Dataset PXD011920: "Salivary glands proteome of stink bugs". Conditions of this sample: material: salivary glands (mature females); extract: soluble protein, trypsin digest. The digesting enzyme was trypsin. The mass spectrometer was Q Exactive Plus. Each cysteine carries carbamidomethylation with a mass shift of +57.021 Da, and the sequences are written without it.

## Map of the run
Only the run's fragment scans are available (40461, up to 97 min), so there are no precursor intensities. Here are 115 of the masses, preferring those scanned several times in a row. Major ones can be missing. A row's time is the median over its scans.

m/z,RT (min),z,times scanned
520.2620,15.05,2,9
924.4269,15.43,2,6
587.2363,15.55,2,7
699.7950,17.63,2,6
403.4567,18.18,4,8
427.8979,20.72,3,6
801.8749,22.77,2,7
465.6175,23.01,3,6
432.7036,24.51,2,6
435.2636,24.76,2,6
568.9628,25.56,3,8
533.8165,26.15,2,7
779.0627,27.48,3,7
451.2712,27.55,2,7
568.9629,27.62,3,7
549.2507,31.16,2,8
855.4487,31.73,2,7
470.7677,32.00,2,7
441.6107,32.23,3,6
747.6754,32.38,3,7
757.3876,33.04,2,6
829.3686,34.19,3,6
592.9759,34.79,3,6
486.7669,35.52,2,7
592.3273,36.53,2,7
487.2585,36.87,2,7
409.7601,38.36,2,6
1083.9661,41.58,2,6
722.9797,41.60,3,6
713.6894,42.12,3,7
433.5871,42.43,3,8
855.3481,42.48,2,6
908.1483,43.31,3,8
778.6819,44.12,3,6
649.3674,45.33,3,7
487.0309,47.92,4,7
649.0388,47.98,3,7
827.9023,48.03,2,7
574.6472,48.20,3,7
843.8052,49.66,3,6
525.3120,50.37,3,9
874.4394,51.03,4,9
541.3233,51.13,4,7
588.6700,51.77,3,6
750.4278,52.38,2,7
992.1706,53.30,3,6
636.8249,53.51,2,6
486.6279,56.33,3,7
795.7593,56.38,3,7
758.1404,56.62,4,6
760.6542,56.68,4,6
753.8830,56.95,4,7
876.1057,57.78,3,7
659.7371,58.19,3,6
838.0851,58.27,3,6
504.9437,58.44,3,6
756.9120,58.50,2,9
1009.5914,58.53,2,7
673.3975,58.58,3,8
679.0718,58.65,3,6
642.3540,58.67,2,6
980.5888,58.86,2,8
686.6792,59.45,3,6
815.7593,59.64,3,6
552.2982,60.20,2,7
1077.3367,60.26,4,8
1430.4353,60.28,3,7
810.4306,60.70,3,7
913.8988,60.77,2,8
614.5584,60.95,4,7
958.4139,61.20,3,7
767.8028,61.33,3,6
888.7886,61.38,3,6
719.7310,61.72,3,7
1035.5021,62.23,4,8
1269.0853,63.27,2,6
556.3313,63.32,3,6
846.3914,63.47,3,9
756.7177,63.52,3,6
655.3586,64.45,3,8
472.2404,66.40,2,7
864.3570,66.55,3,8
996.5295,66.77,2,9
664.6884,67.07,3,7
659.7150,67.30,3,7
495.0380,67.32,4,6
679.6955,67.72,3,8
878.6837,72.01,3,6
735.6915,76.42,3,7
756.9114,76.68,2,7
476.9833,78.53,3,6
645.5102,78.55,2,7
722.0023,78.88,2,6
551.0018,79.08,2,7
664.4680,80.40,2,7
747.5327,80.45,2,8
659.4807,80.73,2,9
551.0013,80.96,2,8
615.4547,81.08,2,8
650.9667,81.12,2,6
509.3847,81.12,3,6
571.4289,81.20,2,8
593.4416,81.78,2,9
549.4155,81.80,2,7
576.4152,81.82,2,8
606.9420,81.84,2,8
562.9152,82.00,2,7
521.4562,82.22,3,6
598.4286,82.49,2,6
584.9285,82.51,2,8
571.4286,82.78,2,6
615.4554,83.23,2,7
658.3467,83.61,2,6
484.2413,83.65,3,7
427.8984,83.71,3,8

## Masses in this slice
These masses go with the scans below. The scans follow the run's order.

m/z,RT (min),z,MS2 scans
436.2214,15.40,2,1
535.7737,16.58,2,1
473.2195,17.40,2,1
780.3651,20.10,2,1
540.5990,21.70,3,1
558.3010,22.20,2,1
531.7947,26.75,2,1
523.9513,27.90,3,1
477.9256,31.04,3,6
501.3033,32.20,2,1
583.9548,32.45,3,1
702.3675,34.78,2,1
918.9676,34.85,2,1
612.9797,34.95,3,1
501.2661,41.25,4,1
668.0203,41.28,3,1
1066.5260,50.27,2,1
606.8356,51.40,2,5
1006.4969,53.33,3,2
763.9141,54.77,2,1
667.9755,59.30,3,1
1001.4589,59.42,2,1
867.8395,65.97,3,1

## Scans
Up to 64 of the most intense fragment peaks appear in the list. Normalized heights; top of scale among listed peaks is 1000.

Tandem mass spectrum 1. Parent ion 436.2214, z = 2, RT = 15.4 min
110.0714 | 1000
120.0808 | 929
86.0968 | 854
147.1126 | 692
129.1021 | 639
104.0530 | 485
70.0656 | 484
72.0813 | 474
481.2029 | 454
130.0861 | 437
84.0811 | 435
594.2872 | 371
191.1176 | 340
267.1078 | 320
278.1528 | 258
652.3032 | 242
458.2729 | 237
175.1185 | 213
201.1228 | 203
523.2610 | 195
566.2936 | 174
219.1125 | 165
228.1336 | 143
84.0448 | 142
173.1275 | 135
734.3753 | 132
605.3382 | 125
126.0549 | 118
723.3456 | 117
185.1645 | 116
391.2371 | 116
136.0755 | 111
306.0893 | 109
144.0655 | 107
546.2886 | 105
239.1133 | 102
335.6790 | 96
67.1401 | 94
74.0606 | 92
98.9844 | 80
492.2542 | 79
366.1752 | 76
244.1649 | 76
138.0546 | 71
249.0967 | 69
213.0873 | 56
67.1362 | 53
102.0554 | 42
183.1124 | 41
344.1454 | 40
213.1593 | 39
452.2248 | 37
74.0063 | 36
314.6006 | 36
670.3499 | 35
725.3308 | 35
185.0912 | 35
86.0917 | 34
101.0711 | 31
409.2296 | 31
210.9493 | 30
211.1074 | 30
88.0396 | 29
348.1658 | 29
Candidate peptides:
  HEVDIMK (prob. 99%)
Fragment ions: 72.0813 imm V, 84.0448 imm E-H2O, 84.0811 imm K-NH3, 86.0968 imm L/I, 88.0396 imm D, 102.0554 imm E, 104.0530 imm M, 110.0714 imm H, 129.1021 y(1)-H2O, 130.0861 y(1)-NH3, 147.1126 y(1), 239.1133 a(2), 249.0967 b(2)-H2O, 267.1078 b(2), 278.1528 y(2), 344.1454 EVD internal, 348.1658 b(3)-H2O, 366.1752 b(3), 391.2371 y(3), 481.2029 b(4), 566.2936 a(5), 594.2872 b(5), 725.3308 b(6), 734.3753 y(6)

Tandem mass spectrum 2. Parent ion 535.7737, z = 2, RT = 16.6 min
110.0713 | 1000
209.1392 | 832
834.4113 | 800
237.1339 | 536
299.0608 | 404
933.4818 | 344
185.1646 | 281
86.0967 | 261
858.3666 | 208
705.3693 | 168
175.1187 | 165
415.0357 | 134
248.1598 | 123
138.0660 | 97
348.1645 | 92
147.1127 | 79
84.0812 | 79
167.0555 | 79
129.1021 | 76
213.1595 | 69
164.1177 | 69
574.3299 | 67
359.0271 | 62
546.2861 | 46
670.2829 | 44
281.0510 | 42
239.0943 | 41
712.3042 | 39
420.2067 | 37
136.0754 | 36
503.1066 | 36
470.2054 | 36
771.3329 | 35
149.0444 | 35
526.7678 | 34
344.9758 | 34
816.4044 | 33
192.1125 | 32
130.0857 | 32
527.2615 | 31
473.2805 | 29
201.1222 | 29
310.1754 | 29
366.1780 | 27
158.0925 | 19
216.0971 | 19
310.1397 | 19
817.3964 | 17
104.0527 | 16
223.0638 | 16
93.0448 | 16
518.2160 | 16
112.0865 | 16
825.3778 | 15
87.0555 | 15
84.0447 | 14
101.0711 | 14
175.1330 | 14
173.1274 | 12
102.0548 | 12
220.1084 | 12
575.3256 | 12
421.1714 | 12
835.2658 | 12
Candidate peptides:
  HVEMTNIAR (prob. 99%)
Fragment ions: 84.0447 imm E-H2O, 86.0967 imm L/I, 87.0555 imm N, 102.0548 imm E, 104.0527 imm M, 110.0713 imm H, 112.0865 imm R-NH3, 158.0925 y(1)-NH3, 175.1187 y(1), 209.1392 a(2), 216.0971 TN internal, 237.1339 b(2), 348.1645 b(3)-H2O, 366.1780 b(3), 473.2805 y(4), 526.7678 precursor-H2O^2+, 527.2615 precursor-NH3^2+, 574.3299 y(5), 705.3693 y(6), 712.3042 b(6), 816.4044 y(7)-H2O, 834.4113 y(7), 933.4818 y(8)

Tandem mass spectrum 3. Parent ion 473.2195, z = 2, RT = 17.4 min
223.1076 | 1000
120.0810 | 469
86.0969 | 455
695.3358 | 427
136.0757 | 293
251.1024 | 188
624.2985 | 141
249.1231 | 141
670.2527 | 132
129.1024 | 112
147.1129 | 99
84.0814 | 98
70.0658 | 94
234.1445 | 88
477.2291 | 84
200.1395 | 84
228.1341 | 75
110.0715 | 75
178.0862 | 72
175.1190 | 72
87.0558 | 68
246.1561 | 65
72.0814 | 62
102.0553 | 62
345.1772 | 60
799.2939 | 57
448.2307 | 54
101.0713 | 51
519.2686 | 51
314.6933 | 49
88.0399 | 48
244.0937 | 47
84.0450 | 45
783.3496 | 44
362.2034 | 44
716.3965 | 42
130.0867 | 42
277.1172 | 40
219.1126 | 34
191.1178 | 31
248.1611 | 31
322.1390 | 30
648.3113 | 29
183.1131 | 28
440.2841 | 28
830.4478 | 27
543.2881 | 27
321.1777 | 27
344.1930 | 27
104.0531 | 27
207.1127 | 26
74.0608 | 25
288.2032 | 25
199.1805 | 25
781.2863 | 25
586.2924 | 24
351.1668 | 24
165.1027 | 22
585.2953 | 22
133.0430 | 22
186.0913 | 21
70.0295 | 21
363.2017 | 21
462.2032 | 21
Candidate peptides:
  SYAFDQSK (prob. 99%)
Fragment ions: 84.0450 imm Q-NH3, 84.0814 imm K-NH3, 88.0399 imm D, 101.0713 imm Q, 120.0810 imm F, 129.1024 y(1)-H2O, 130.0867 y(1)-NH3, 136.0757 imm Y, 147.1129 y(1), 191.1178 AF-CO internal, 219.1126 AF internal, 223.1076 a(2), 234.1445 y(2), 244.0937 DQ internal, 251.1024 b(2), 322.1390 b(3), 344.1930 y(3)-H2O, 345.1772 y(3)-NH3, 362.2034 y(3), 477.2291 y(4), 624.2985 y(5), 695.3358 y(6)

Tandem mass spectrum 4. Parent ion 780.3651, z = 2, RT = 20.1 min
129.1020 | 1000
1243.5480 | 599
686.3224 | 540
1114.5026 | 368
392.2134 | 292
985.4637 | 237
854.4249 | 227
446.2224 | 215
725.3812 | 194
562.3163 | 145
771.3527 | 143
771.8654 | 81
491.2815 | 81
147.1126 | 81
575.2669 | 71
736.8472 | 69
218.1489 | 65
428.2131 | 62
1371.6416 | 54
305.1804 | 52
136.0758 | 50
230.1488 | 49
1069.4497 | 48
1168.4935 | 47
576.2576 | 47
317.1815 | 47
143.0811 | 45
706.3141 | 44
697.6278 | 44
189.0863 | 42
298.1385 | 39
Candidate peptides: unidentified

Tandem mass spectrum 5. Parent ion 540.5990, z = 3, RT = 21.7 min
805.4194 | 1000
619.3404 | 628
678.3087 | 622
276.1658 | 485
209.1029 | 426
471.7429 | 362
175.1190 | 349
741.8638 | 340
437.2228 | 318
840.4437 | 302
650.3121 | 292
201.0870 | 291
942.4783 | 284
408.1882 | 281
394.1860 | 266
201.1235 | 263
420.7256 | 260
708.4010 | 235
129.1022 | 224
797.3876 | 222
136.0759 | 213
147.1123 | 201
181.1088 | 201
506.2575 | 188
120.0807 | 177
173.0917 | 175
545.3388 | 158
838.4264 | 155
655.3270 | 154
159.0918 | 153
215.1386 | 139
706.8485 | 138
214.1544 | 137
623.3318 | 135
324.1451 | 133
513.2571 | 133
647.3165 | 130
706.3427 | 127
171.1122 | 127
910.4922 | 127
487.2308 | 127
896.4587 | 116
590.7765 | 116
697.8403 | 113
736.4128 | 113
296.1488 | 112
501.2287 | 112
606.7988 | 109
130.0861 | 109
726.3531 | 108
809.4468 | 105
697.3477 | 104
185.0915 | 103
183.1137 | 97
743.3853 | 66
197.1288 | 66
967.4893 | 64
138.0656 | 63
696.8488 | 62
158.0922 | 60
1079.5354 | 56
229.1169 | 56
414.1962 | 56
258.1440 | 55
Candidate peptides:
  HANAFHHWLTETR (prob. 99%)
Fragment ions: 120.0807 imm F, 158.0922 y(1)-NH3, 159.0918 imm W, 175.1190 y(1), 181.1088 a(2), 197.1288 LT-H2O internal, 209.1029 b(2), 215.1386 LT internal, 276.1658 y(2), 296.1488 HW-CO internal, 324.1451 HW internal, 394.1860 b(4), 408.1882 b(7)^2+, 471.7429 y(7)^2+, 501.2287 b(8)^2+, 506.2575 y(4), 619.3404 y(5), 650.3121 a(6), 678.3087 b(6), 697.3477 y(11)-H2O^2+, 706.3427 y(11)^2+, 706.8485 y(11)^2+ 13C, 741.8638 y(12)^2+, 805.4194 y(6), 942.4783 y(7), 1079.5354 y(8)

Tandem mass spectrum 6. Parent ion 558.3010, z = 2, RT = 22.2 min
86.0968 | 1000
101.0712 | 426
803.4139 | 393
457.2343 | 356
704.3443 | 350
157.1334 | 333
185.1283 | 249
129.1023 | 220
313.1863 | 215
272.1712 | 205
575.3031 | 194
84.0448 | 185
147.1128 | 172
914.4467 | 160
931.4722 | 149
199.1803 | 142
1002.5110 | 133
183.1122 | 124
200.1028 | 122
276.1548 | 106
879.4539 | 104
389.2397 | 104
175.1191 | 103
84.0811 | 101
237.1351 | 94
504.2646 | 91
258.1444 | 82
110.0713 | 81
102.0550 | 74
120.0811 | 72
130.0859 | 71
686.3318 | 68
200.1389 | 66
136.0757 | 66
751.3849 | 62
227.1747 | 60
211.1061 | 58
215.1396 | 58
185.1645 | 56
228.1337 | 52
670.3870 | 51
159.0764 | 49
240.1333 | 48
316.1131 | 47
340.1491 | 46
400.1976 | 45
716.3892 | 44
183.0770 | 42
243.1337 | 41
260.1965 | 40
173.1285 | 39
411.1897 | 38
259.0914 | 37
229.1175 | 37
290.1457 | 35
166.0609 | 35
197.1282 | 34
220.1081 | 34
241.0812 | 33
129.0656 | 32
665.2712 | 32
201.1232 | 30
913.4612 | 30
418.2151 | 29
Candidate peptides:
  LAQVEADLEK (prob. 99%)
Fragment ions: 84.0448 imm E-H2O, 84.0811 imm K-NH3, 86.0968 imm L/I, 101.0712 imm Q, 102.0550 imm E, 129.1023 y(1)-H2O, 130.0859 y(1)-NH3, 147.1128 y(1), 157.1334 a(2), 185.1283 b(2), 200.1028 AQ internal, 200.1389 QV-CO internal, 201.1232 VE-CO internal, 211.1061 VE-H2O internal, 215.1396 LE-CO internal, 228.1337 QV internal, 229.1175 VE internal, 243.1337 LE internal, 258.1444 y(2)-H2O, 276.1548 y(2), 313.1863 b(3), 316.1131 EAD internal, 389.2397 y(3), 457.2343 y(8)-H2O^2+, 504.2646 y(4), 575.3031 y(5), 686.3318 y(6)-H2O, 704.3443 y(6), 803.4139 y(7), 913.4612 y(8)-H2O, 914.4467 y(8)-NH3, 931.4722 y(8), 1002.5110 y(9)

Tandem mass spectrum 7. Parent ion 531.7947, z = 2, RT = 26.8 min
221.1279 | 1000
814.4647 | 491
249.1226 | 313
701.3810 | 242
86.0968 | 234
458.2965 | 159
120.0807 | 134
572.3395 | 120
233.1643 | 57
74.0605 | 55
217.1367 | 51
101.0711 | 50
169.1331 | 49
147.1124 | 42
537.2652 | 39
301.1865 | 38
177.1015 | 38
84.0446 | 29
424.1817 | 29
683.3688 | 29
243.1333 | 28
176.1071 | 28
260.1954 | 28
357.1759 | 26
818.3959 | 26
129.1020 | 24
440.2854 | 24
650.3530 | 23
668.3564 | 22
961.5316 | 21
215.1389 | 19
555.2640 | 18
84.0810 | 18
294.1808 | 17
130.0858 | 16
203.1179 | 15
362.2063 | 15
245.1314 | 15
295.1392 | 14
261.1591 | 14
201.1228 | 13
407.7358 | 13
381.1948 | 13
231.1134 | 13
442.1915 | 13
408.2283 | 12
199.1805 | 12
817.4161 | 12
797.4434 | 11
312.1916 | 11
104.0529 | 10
Candidate peptides:
  TFIENPTIK (prob. 99%)
Fragment ions: 74.0605 a(1), 84.0446 imm E-H2O, 84.0810 imm K-NH3, 86.0968 imm L/I, 120.0807 imm F, 129.1020 y(1)-H2O, 130.0858 y(1)-NH3, 147.1124 y(1), 215.1389 TI internal, 221.1279 a(2), 231.1134 b(2)-H2O, 233.1643 FI-CO internal, 243.1333 IE internal, 249.1226 b(2), 260.1954 y(2), 261.1591 FI internal, 294.1808 PTI-H2O internal, 312.1916 PTI internal, 357.1759 IEN internal, 362.2063 b(3), 407.7358 y(7)^2+, 440.2854 y(4)-H2O, 442.1915 ENPT internal, 458.2965 y(4), 572.3395 y(5), 683.3688 y(6)-H2O, 701.3810 y(6), 797.4434 y(7)-NH3, 814.4647 y(7), 961.5316 y(8)

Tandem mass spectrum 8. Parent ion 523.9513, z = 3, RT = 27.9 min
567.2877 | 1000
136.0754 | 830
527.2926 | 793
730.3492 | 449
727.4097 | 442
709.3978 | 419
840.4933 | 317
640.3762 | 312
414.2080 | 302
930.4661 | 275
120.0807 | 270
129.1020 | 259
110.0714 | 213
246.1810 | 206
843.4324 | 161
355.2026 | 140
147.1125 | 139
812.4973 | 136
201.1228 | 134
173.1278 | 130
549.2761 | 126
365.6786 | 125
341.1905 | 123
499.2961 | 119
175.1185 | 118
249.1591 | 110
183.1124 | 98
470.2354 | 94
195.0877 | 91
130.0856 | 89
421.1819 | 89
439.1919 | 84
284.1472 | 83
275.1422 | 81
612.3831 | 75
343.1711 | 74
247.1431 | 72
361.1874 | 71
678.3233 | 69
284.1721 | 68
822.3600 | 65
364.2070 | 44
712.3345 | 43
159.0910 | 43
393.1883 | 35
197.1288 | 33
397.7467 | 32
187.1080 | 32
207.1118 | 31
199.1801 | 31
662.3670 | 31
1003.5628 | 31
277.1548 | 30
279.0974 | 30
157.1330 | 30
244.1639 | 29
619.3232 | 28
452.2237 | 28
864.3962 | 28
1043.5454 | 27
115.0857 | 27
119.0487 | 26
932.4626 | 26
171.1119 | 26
Candidate peptides:
  RADAILSIYPEGHK (prob. 99%)
Fragment ions: 110.0714 imm H, 129.1020 y(1)-H2O, 130.0856 y(1)-NH3, 136.0754 imm Y, 147.1125 y(1), 173.1278 LS-CO internal, 183.1124 LS-H2O internal, 195.0877 GH internal, 201.1228 LS internal, 249.1591 IY-CO internal, 275.1422 y(5)-H2O^2+, 277.1548 IY internal, 284.1472 y(5)^2+, 284.1721 y(2), 341.1905 y(3), 343.1711 b(3), 355.2026 b(7)-H2O^2+, 364.2070 b(7)^2+, 365.6786 y(6)^2+, 414.2080 b(4), 421.1819 PEGH internal, 452.2237 y(4)-H2O, 470.2354 y(4), 499.2961 a(5), 527.2926 b(5), 549.2761 y(5)-H2O, 567.2877 y(5), 612.3831 a(6), 640.3762 b(6), 709.3978 b(7)-H2O, 712.3345 y(6)-H2O, 727.4097 b(7), 730.3492 y(6), 812.4973 a(8), 840.4933 b(8), 843.4324 y(7), 930.4661 y(8), 1003.5628 b(9), 1043.5454 y(9)

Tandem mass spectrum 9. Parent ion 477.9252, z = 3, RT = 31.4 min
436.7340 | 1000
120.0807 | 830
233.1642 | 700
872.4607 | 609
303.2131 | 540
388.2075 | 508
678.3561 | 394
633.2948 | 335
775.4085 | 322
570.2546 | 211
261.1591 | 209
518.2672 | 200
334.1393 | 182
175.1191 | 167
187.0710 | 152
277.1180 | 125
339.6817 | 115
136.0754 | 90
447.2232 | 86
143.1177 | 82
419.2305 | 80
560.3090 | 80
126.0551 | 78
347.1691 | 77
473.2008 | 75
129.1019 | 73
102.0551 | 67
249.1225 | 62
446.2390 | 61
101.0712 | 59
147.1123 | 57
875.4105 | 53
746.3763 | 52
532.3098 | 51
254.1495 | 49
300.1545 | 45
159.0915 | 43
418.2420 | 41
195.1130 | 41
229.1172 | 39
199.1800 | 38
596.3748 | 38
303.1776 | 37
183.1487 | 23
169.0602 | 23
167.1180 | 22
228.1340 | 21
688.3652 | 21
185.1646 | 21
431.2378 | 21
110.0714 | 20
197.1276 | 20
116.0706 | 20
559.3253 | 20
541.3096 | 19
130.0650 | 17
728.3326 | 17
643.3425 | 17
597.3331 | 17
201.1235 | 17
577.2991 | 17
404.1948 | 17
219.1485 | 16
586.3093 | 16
Candidate peptides:
  LFEGIPPPYDKR (prob. 99%)
Fragment ions: 102.0551 imm E, 120.0807 imm F, 136.0754 imm Y, 167.1180 PP-CO internal, 169.0602 EG-H2O internal, 175.1191 y(1), 187.0710 EG internal, 195.1130 PP internal, 233.1642 a(2), 249.1225 FE-CO internal, 261.1591 b(2), 277.1180 FE internal, 300.1545 EGI internal, 303.2131 y(2), 334.1393 FEG internal, 339.6817 y(5)^2+, 388.2075 y(6)^2+, 418.2420 y(3), 419.2305 a(4), 436.7340 y(7)^2+, 447.2232 b(4), 473.2008 PPYD internal, 532.3098 a(5), 560.3090 b(5), 570.2546 PPPYD internal, 577.2991 y(10)-H2O^2+, 586.3093 y(10)^2+, 678.3561 y(5), 775.4085 y(6), 872.4607 y(7)

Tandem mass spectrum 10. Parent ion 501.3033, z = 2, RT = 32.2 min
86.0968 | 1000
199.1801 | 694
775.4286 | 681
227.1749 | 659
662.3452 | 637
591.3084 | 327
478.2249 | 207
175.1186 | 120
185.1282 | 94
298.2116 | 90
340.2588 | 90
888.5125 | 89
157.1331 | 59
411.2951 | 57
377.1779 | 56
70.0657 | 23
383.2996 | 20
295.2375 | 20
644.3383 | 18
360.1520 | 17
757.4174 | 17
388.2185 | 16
Candidate peptides:
  ILIALTSDR (prob. 99%)
Fragment ions: 86.0968 imm L/I, 157.1331 IA-CO internal, 175.1186 y(1), 185.1282 IA internal, 199.1801 a(2), 227.1749 b(2), 298.2116 LIA internal, 340.2588 b(3), 360.1520 y(3)-NH3, 377.1779 y(3), 383.2996 a(4), 388.2185 y(7)^2+, 411.2951 b(4), 478.2249 y(4), 591.3084 y(5), 644.3383 y(6)-H2O, 662.3452 y(6), 757.4174 y(7)-H2O, 775.4286 y(7), 888.5125 y(8)

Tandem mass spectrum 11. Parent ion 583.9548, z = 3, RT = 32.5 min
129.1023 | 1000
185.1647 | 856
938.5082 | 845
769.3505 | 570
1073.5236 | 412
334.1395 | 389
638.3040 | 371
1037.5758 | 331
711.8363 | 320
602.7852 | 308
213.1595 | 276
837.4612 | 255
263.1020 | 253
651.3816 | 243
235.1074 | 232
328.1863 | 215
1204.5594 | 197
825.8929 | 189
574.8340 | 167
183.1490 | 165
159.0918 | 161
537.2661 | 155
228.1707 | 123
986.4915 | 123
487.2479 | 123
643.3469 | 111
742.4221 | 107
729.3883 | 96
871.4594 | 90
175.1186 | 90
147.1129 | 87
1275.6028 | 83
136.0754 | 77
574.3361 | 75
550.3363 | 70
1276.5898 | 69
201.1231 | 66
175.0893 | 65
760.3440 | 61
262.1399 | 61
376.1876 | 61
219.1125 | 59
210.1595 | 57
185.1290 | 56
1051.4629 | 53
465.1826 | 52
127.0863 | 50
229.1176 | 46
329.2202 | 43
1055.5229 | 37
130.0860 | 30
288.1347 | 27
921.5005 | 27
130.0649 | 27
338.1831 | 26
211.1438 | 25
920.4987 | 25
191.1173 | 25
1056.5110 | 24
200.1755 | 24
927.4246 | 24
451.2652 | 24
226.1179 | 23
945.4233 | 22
Candidate peptides:
  VLDFAMSDEVRPQDK (prob. 99%)
Fragment ions: 129.1023 y(1)-H2O, 130.0860 y(1)-NH3, 147.1129 y(1), 185.1647 a(2), 191.1173 FA-CO internal, 201.1231 LD-CO internal, 213.1595 b(2), 219.1125 FA internal, 226.1179 PQ internal, 229.1176 LD internal, 235.1074 DF-CO internal, 262.1399 y(2), 263.1020 DF internal, 328.1863 b(3), 334.1395 DFA internal, 376.1876 LDF internal, 465.1826 DFAM internal, 487.2479 y(4), 537.2661 y(9)^2+, 602.7852 y(10)^2+, 638.3040 y(11)^2+, 643.3469 y(5), 711.8363 y(12)^2+, 742.4221 y(6), 760.3440 y(13)-H2O^2+, 769.3505 y(13)^2+, 825.8929 y(14)^2+, 871.4594 y(7), 986.4915 y(8), 1073.5236 y(9), 1204.5594 y(10), 1275.6028 y(11)
Further peaks fit a co-eluting peptide: KVTWTVLYR (2+), giving 175.1186 y(1), 228.1707 b(2), 329.2202 b(3), 338.1831 y(2), 451.2652 y(3), 550.3363 y(4), 651.3816 y(5), 837.4612 y(6), 938.5082 y(7), 1037.5758 y(8)

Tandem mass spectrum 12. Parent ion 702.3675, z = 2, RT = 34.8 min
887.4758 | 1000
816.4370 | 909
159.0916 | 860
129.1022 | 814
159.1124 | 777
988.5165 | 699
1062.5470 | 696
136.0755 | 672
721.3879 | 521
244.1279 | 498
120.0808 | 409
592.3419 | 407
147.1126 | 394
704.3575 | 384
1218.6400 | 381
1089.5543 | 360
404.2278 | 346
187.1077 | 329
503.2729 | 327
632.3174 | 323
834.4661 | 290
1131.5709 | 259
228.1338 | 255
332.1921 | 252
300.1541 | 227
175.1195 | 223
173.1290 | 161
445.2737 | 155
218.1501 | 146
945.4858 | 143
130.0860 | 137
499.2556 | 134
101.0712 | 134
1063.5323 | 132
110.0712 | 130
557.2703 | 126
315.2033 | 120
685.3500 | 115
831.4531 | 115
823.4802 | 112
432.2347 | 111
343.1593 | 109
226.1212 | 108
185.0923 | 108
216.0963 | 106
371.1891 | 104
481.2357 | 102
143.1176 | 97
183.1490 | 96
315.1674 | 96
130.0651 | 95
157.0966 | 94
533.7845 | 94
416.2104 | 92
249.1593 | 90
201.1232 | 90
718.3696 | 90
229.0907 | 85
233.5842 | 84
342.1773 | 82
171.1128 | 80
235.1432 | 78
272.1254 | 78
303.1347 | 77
Candidate peptides: not identified

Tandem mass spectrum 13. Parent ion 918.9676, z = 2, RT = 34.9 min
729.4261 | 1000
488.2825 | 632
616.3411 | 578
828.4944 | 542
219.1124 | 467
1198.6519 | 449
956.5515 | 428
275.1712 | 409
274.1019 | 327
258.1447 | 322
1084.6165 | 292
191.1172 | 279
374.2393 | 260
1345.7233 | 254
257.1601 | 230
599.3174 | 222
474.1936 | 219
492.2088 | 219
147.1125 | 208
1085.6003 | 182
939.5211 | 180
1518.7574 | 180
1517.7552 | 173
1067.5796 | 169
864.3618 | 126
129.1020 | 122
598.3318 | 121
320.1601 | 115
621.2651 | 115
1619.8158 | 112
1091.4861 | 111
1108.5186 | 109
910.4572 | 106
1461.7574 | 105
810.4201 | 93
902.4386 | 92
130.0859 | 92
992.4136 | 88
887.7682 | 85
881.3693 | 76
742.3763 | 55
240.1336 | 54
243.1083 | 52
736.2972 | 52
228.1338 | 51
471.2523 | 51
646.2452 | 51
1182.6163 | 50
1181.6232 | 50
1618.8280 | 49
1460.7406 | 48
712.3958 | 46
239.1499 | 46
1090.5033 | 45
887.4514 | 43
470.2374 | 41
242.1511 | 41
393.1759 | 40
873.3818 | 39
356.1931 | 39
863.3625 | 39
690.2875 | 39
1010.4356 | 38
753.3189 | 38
Candidate peptides:
  FATGDFNQQVLQNVQK (prob. 99%)
Fragment ions: 129.1020 y(1)-H2O, 130.0859 y(1)-NH3, 147.1125 y(1), 191.1172 a(2), 219.1124 b(2), 228.1338 QV internal, 242.1511 LQ internal, 243.1083 NQ internal, 257.1601 y(2)-H2O, 258.1447 y(2)-NH3, 274.1019 TGD internal, 275.1712 y(2), 320.1601 b(3), 356.1931 QQV internal, 374.2393 y(3), 470.2374 NQQV internal, 471.2523 y(4)-NH3, 474.1936 b(5)-H2O, 488.2825 y(4), 492.2088 b(5), 599.3174 y(5)-NH3, 616.3411 y(5), 621.2651 b(6)-H2O, 712.3958 y(6)-NH3, 729.4261 y(6), 736.2972 b(7)-NH3, 753.3189 b(7), 828.4944 y(7), 863.3625 b(8)-H2O, 910.4572 precursor-NH3^2+, 939.5211 y(8)-NH3, 956.5515 y(8), 992.4136 b(9)-NH3, 1067.5796 y(9)-NH3, 1084.6165 y(9), 1090.5033 b(10)-H2O, 1091.4861 b(10)-NH3, 1181.6232 y(10)-NH3, 1182.6163 y(10)-NH3 13C, 1198.6519 y(10), 1345.7233 y(11), 1460.7406 y(12), 1618.8280 y(14)

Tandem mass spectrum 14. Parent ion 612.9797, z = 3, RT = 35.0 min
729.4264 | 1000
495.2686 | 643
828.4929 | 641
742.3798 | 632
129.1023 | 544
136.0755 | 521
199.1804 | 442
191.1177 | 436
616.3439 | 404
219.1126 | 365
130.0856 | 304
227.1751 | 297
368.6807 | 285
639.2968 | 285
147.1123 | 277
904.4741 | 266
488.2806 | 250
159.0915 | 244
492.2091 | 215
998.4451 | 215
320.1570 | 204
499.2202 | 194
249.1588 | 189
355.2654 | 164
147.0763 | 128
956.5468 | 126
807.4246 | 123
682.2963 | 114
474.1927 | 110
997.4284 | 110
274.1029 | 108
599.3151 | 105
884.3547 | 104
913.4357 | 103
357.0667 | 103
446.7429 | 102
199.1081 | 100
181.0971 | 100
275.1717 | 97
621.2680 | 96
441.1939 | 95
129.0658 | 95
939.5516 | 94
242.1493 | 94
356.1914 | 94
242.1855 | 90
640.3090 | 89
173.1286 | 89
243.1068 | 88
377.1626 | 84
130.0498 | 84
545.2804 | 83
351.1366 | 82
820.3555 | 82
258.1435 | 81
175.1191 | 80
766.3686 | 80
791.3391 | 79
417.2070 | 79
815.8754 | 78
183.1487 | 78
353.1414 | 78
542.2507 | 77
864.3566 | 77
Same neutral mass as scan 13, in a different charge state and at about the same time. Shared peaks include that scan's b(5), y(1), y(2), y(4), y(5), y(6), y(7) and y(8).
Candidate peptides:
  FATGDFNQQVLQNVQK (prob. 99%)
Fragment ions: 129.1023 y(1)-H2O, 130.0856 y(1)-NH3, 147.1123 y(1), 191.1177 a(2), 219.1126 b(2), 258.1435 y(2)-NH3, 274.1029 TGD internal, 275.1717 y(2), 320.1570 b(3), 356.1914 QQV internal, 474.1927 b(5)-H2O, 488.2806 y(4), 492.2091 b(5), 599.3151 y(5)-NH3, 616.3439 y(5), 621.2680 b(6)-H2O, 729.4264 y(6), 828.4929 y(7), 864.3566 b(8)-NH3, 956.5468 y(8)

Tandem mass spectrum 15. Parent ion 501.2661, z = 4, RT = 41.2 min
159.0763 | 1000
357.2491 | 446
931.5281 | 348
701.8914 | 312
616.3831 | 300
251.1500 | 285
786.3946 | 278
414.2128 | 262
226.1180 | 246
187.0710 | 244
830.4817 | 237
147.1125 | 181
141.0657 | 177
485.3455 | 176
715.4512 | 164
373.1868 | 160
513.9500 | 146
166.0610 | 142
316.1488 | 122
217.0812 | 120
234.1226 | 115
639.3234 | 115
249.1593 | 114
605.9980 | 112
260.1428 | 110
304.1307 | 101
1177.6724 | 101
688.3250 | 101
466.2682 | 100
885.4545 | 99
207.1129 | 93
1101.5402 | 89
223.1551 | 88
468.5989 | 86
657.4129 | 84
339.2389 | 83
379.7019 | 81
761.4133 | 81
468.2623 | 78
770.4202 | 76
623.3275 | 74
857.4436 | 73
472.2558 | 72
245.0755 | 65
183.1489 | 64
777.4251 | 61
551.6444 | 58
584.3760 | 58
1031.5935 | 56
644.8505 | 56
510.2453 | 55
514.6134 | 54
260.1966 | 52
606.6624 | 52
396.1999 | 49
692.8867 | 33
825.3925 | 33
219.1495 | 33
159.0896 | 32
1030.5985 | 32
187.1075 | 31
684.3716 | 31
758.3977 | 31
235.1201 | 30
Candidate peptides:
  DAYIHPQFVTDVMKPLK (prob. 99%)
Fragment ions: 147.1125 y(1), 159.0763 a(2), 187.0710 b(2), 217.0812 TD internal, 223.1551 IH-CO internal, 226.1180 PQ internal, 235.1201 HP internal, 251.1500 IH internal, 260.1428 MK internal, 260.1966 y(2), 316.1488 VTD internal, 339.2389 y(3)-H2O, 357.2491 y(3), 373.1868 PQF internal, 414.2128 YIH internal, 466.2682 y(8)^2+, 468.2623 y(12)^3+, 468.5989 y(12)^3+ 13C, 472.2558 PQFV internal, 485.3455 y(4), 510.2453 HPQF internal, 513.9500 y(13)^3+, 551.6444 y(14)^3+, 605.9980 y(15)^3+, 616.3831 y(5), 644.8505 y(11)-NH3^2+, 688.3250 PQFVTD internal, 692.8867 y(12)-H2O^2+, 701.8914 y(12)^2+, 715.4512 y(6), 761.4133 y(13)-H2O^2+, 770.4202 y(13)^2+, 825.3925 b(7), 830.4817 y(7), 931.5281 y(8), 1030.5985 y(9), 1177.6724 y(10)

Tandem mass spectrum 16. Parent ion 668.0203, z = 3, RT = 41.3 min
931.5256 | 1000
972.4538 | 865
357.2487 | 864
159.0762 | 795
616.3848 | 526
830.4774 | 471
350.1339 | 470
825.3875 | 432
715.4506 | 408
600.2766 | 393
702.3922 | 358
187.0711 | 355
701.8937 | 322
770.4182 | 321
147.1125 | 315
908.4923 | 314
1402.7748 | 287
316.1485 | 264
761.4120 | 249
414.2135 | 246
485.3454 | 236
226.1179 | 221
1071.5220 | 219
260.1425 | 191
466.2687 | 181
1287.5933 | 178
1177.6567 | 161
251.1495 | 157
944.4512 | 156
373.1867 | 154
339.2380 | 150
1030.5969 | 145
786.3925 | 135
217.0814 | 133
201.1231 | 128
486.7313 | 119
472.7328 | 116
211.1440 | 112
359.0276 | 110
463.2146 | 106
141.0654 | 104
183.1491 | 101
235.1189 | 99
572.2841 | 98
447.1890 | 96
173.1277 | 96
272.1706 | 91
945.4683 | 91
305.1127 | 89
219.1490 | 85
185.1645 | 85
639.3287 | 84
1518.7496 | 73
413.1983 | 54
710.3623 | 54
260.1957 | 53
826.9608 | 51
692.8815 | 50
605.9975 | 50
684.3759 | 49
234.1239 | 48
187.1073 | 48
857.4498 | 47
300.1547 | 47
Same neutral mass as scan 15, in a different charge state and at about the same time. Shared peaks include scan 15's y(7), y(8), y(8)^2+, y(9), y(10), y(12)^2+, y(13)^2+ and y(15)^3+.
Candidate peptides:
  DAYIHPQFVTDVMKPLK (prob. 99%)
Fragment ions: 147.1125 y(1), 159.0762 a(2), 173.1277 VT-CO internal, 183.1491 PL-CO internal, 187.0711 b(2), 201.1231 VT internal, 211.1440 PL internal, 217.0814 TD internal, 226.1179 PQ internal, 235.1189 HP internal, 251.1495 IH internal, 260.1425 MK internal, 260.1957 y(2), 316.1485 VTD internal, 339.2380 y(3)-H2O, 350.1339 b(3), 357.2487 y(3), 373.1867 PQF internal, 413.1983 b(7)^2+, 414.2135 YIH internal, 447.1890 TDVM internal, 463.2146 b(4), 466.2687 y(8)^2+, 485.3454 y(4), 486.7313 b(8)^2+, 572.2841 a(5), 600.2766 b(5), 605.9975 y(15)^3+, 616.3848 y(5), 692.8815 y(12)-H2O^2+, 701.8937 y(12)^2+, 702.3922 y(12)^2+ 13C, 715.4506 y(6), 761.4120 y(13)-H2O^2+, 770.4182 y(13)^2+, 825.3875 b(7), 826.9608 y(14)^2+, 830.4774 y(7), 908.4923 y(15)^2+, 931.5256 y(8), 972.4538 b(8), 1030.5969 y(9), 1071.5220 b(9), 1177.6567 y(10), 1287.5933 b(11), 1402.7748 y(12)

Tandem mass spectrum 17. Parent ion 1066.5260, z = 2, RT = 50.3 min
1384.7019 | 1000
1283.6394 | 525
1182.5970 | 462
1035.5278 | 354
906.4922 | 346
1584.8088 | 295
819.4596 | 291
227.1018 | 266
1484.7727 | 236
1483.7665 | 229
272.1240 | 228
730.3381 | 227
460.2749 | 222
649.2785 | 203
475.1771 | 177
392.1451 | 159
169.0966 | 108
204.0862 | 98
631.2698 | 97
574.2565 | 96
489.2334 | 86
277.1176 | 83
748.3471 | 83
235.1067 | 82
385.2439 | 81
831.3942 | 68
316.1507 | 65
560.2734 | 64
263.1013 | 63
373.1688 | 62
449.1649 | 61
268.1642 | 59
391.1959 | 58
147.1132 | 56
Candidate peptides:
  GVDFETVTTFESPYVEAIK (prob. 99%)
Fragment ions: 147.1132 y(1), 235.1067 DF-CO internal, 263.1013 DF internal, 272.1240 b(3), 277.1176 FE internal, 392.1451 DFE internal, 460.2749 y(4), 489.2334 PYVE internal, 560.2734 PYVEA internal, 631.2698 b(6)-H2O, 649.2785 b(6), 730.3381 b(7)-H2O, 748.3471 b(7), 819.4596 y(7), 831.3942 b(8)-H2O, 906.4922 y(8), 1035.5278 y(9), 1182.5970 y(10), 1283.6394 y(11), 1384.7019 y(12), 1483.7665 y(13), 1484.7727 y(13) 13C, 1584.8088 y(14)

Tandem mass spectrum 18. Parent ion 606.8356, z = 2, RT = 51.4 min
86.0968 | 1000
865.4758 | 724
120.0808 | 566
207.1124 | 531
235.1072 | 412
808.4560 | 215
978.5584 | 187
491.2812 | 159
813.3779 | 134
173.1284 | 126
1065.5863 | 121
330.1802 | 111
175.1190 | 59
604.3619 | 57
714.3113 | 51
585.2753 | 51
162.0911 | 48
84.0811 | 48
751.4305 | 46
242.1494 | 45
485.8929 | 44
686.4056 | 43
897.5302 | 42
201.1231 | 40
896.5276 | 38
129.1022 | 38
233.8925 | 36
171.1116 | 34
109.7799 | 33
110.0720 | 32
Candidate peptides:
  FSLGYWKRR (prob. 85%)
  something unlisted (prob. 15%)
Fragment ions: 84.0811 imm K-NH3, 86.0968 imm L/I, 120.0808 imm F, 171.1116 LG internal, 173.1284 SL-CO internal, 175.1190 y(1), 201.1231 SL internal, 207.1124 a(2), 235.1072 b(2), 330.1802 b(3)-H2O, 808.4560 y(5), 865.4758 y(6), 978.5584 y(7), 1065.5863 y(8)

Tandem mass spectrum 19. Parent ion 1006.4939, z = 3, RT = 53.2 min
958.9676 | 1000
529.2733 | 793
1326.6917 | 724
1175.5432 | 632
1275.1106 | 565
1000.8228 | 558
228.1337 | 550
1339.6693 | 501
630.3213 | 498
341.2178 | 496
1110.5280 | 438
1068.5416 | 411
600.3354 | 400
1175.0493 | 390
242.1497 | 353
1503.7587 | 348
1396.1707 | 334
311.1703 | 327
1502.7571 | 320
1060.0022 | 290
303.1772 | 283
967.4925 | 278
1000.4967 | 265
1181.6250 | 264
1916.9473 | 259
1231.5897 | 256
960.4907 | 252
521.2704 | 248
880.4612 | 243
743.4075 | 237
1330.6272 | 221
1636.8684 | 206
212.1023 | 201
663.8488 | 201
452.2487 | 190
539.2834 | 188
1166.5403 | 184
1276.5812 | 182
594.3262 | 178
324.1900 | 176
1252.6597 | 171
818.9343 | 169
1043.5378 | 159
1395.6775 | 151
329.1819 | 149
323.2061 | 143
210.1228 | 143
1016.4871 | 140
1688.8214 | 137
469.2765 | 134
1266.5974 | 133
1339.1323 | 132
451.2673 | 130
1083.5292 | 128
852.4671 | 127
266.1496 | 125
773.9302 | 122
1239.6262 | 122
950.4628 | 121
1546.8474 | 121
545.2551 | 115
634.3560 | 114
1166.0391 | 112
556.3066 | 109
Candidate peptides:
  QVLQSLE(me)SSDPMWYSALTSHLTPEQR (prob. 40%)
  QVLQSLESSD(me)PMWYSALTSHLTPEQR (prob. 25%)
  something unlisted (prob. 35%)
Fragment ions, assuming the first: 210.1228 b(2)-H2O, 228.1337 b(2), 242.1497 LQ internal, 303.1772 y(2), 311.1703 LQS-H2O internal, 323.2061 b(3)-H2O, 324.1900 b(3)-NH3, 329.1819 LQS internal, 341.2178 b(3), 451.2673 b(4)-H2O, 452.2487 b(4)-NH3, 469.2765 b(4), 529.2733 y(4), 539.2834 b(5)-NH3, 556.3066 b(5), 630.3213 y(5), 743.4075 y(6), 880.4612 y(7), 950.4628 y(8)-NH3, 958.9676 y(16)^2+, 967.4925 y(8), 1000.4967 precursor-H2O^3+, 1000.8228 precursor-NH3^3+, 1016.4871 y(17)^2+, 1060.0022 y(18)^2+, 1068.5416 y(9), 1083.5292 b(10)-H2O, 1166.0391 y(20)-H2O^2+, 1166.5403 y(20)-NH3^2+, 1175.0493 y(20)^2+, 1175.5432 y(20)^2+ 13C, 1181.6250 y(10), 1231.5897 y(21)^2+, 1252.6597 y(11), 1266.5974 y(22)-NH3^2+, 1275.1106 y(22)^2+, 1330.6272 y(23)-NH3^2+, 1339.1323 y(23)^2+, 1395.6775 y(24)^2+, 1396.1707 y(24)^2+ 13C, 1502.7571 y(13), 1503.7587 y(13) 13C, 1688.8214 y(14), 1916.9473 y(16)

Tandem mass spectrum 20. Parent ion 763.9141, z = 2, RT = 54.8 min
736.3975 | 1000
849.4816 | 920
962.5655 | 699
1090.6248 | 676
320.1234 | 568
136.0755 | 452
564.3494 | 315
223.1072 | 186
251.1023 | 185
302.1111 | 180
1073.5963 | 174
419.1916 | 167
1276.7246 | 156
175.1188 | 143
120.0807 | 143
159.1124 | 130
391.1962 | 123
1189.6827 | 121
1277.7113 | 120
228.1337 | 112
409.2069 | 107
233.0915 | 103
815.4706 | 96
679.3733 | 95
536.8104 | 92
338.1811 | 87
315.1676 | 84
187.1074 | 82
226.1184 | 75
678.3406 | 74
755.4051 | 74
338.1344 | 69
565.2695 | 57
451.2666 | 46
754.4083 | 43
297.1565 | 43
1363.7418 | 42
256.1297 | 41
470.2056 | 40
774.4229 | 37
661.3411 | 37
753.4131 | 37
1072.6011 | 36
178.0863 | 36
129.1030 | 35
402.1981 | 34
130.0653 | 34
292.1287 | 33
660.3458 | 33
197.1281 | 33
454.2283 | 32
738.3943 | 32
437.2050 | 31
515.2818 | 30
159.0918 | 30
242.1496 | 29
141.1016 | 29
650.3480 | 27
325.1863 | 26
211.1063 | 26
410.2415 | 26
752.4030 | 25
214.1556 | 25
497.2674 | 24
Candidate peptides:
  YSSVQLLGDLLYR (prob. 99%)
Fragment ions: 136.0755 imm Y, 159.1124 SV-CO internal, 175.1188 y(1), 187.1074 SV internal, 214.1556 QL-CO internal, 223.1072 a(2), 228.1337 VQ internal, 233.0915 b(2)-H2O, 242.1496 QL internal, 251.1023 b(2), 297.1565 SVQ-H2O internal, 315.1676 SVQ internal, 320.1234 b(3)-H2O, 338.1344 b(3), 338.1811 y(2), 402.1981 SSVQ internal, 409.2069 a(4), 419.1916 b(4)-H2O, 437.2050 b(4), 451.2666 y(3), 536.8104 y(9)-H2O^2+, 564.3494 y(4), 650.3480 a(6), 678.3406 b(6), 679.3733 y(5), 736.3975 y(6), 755.4051 precursor-NH3^2+, 849.4816 y(7), 962.5655 y(8), 1073.5963 y(9)-NH3, 1090.6248 y(9), 1189.6827 y(10), 1276.7246 y(11)

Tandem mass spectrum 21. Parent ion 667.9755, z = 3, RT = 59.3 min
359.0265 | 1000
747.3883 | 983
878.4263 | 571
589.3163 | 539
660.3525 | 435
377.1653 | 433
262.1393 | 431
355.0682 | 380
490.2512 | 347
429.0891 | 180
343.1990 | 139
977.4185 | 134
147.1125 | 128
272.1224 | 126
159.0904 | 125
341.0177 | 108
Candidate peptides:
  VGDVNEFDTFMSAVIDDK (prob. 99%)
Fragment ions: 147.1125 y(1), 262.1393 y(2), 272.1224 b(3), 377.1653 y(3), 490.2512 y(4), 589.3163 y(5), 660.3525 y(6), 747.3883 y(7), 878.4263 y(8), 977.4185 b(9)

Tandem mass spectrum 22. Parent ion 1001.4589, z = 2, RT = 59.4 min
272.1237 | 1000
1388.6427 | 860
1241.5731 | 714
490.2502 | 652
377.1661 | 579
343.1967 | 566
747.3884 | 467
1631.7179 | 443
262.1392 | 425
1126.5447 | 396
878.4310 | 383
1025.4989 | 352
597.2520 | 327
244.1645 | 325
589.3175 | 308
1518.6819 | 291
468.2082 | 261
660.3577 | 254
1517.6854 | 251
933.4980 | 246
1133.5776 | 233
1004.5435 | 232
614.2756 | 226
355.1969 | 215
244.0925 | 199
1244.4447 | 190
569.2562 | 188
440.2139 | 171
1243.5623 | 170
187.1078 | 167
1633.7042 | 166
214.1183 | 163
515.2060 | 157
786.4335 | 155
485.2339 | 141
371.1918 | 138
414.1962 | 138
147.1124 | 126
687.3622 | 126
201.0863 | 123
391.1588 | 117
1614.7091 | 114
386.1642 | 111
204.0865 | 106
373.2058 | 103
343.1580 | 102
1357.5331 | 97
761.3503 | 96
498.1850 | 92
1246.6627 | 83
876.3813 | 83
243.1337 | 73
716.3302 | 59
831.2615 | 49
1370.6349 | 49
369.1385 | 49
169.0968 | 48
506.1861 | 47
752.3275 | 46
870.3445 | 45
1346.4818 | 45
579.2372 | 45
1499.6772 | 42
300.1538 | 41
The same neutral mass as scan 21, at another charge and at about the same time. The peaks in common include scan 21's y(1), y(2), y(3), y(4), y(5), y(6), y(7) and y(8).
Candidate peptides:
  VGDVNEFDTFMSAVIDDK (prob. 99%)
Fragment ions: 147.1124 y(1), 214.1183 VN internal, 244.0925 NE internal, 262.1392 y(2), 272.1237 b(3), 343.1580 VNE internal, 343.1967 a(4), 371.1918 b(4), 377.1661 y(3), 386.1642 GDVN internal, 391.1588 NEF internal, 468.2082 b(5)-NH3, 485.2339 b(5), 490.2502 y(4), 506.1861 NEFD internal, 589.3175 y(5), 597.2520 b(6)-NH3, 614.2756 b(6), 660.3577 y(6), 747.3884 y(7), 761.3503 b(7), 876.3813 b(8), 878.4310 y(8), 1025.4989 y(9), 1126.5447 y(10), 1241.5731 y(11), 1370.6349 y(12)-H2O, 1388.6427 y(12), 1499.6772 y(13)-H2O, 1517.6854 y(13), 1518.6819 y(13) 13C, 1614.7091 y(14)-NH3, 1631.7179 y(14)

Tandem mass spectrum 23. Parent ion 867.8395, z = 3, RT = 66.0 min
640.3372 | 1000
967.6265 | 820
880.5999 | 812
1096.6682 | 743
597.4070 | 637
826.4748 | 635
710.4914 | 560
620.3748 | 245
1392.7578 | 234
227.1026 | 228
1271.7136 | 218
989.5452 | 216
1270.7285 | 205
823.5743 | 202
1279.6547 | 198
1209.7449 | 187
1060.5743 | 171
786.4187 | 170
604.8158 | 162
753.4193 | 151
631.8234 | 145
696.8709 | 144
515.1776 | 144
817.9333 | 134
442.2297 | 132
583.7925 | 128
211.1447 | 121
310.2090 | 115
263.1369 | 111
Candidate peptides: no peptide assigned

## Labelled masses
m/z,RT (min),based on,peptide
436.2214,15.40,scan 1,HEVDIMK
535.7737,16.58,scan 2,HVEMTNIAR
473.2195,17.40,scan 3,SYAFDQSK
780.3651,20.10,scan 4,not assigned
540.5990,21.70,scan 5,HANAFHHWLTETR
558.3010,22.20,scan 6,LAQVEADLEK
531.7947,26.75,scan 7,TFIENPTIK
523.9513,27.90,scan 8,RADAILSIYPEGHK
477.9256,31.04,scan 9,LFEGIPPPYDKR
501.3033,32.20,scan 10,ILIALTSDR
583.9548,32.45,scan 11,VLDFAMSDEVRPQDK
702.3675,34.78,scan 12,not assigned
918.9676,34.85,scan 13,FATGDFNQQVLQNVQK
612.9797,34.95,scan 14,FATGDFNQQVLQNVQK
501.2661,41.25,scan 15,DAYIHPQFVTDVMKPLK
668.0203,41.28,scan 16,DAYIHPQFVTDVMKPLK
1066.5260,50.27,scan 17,GVDFETVTTFESPYVEAIK
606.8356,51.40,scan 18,FSLGYWKRR
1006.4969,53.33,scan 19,QVLQSLE(me)SSDPMWYSALTSHLTPEQR (only a guess)
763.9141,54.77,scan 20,YSSVQLLGDLLYR
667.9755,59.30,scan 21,VGDVNEFDTFMSAVIDDK
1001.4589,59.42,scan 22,VGDVNEFDTFMSAVIDDK
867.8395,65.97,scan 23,not assigned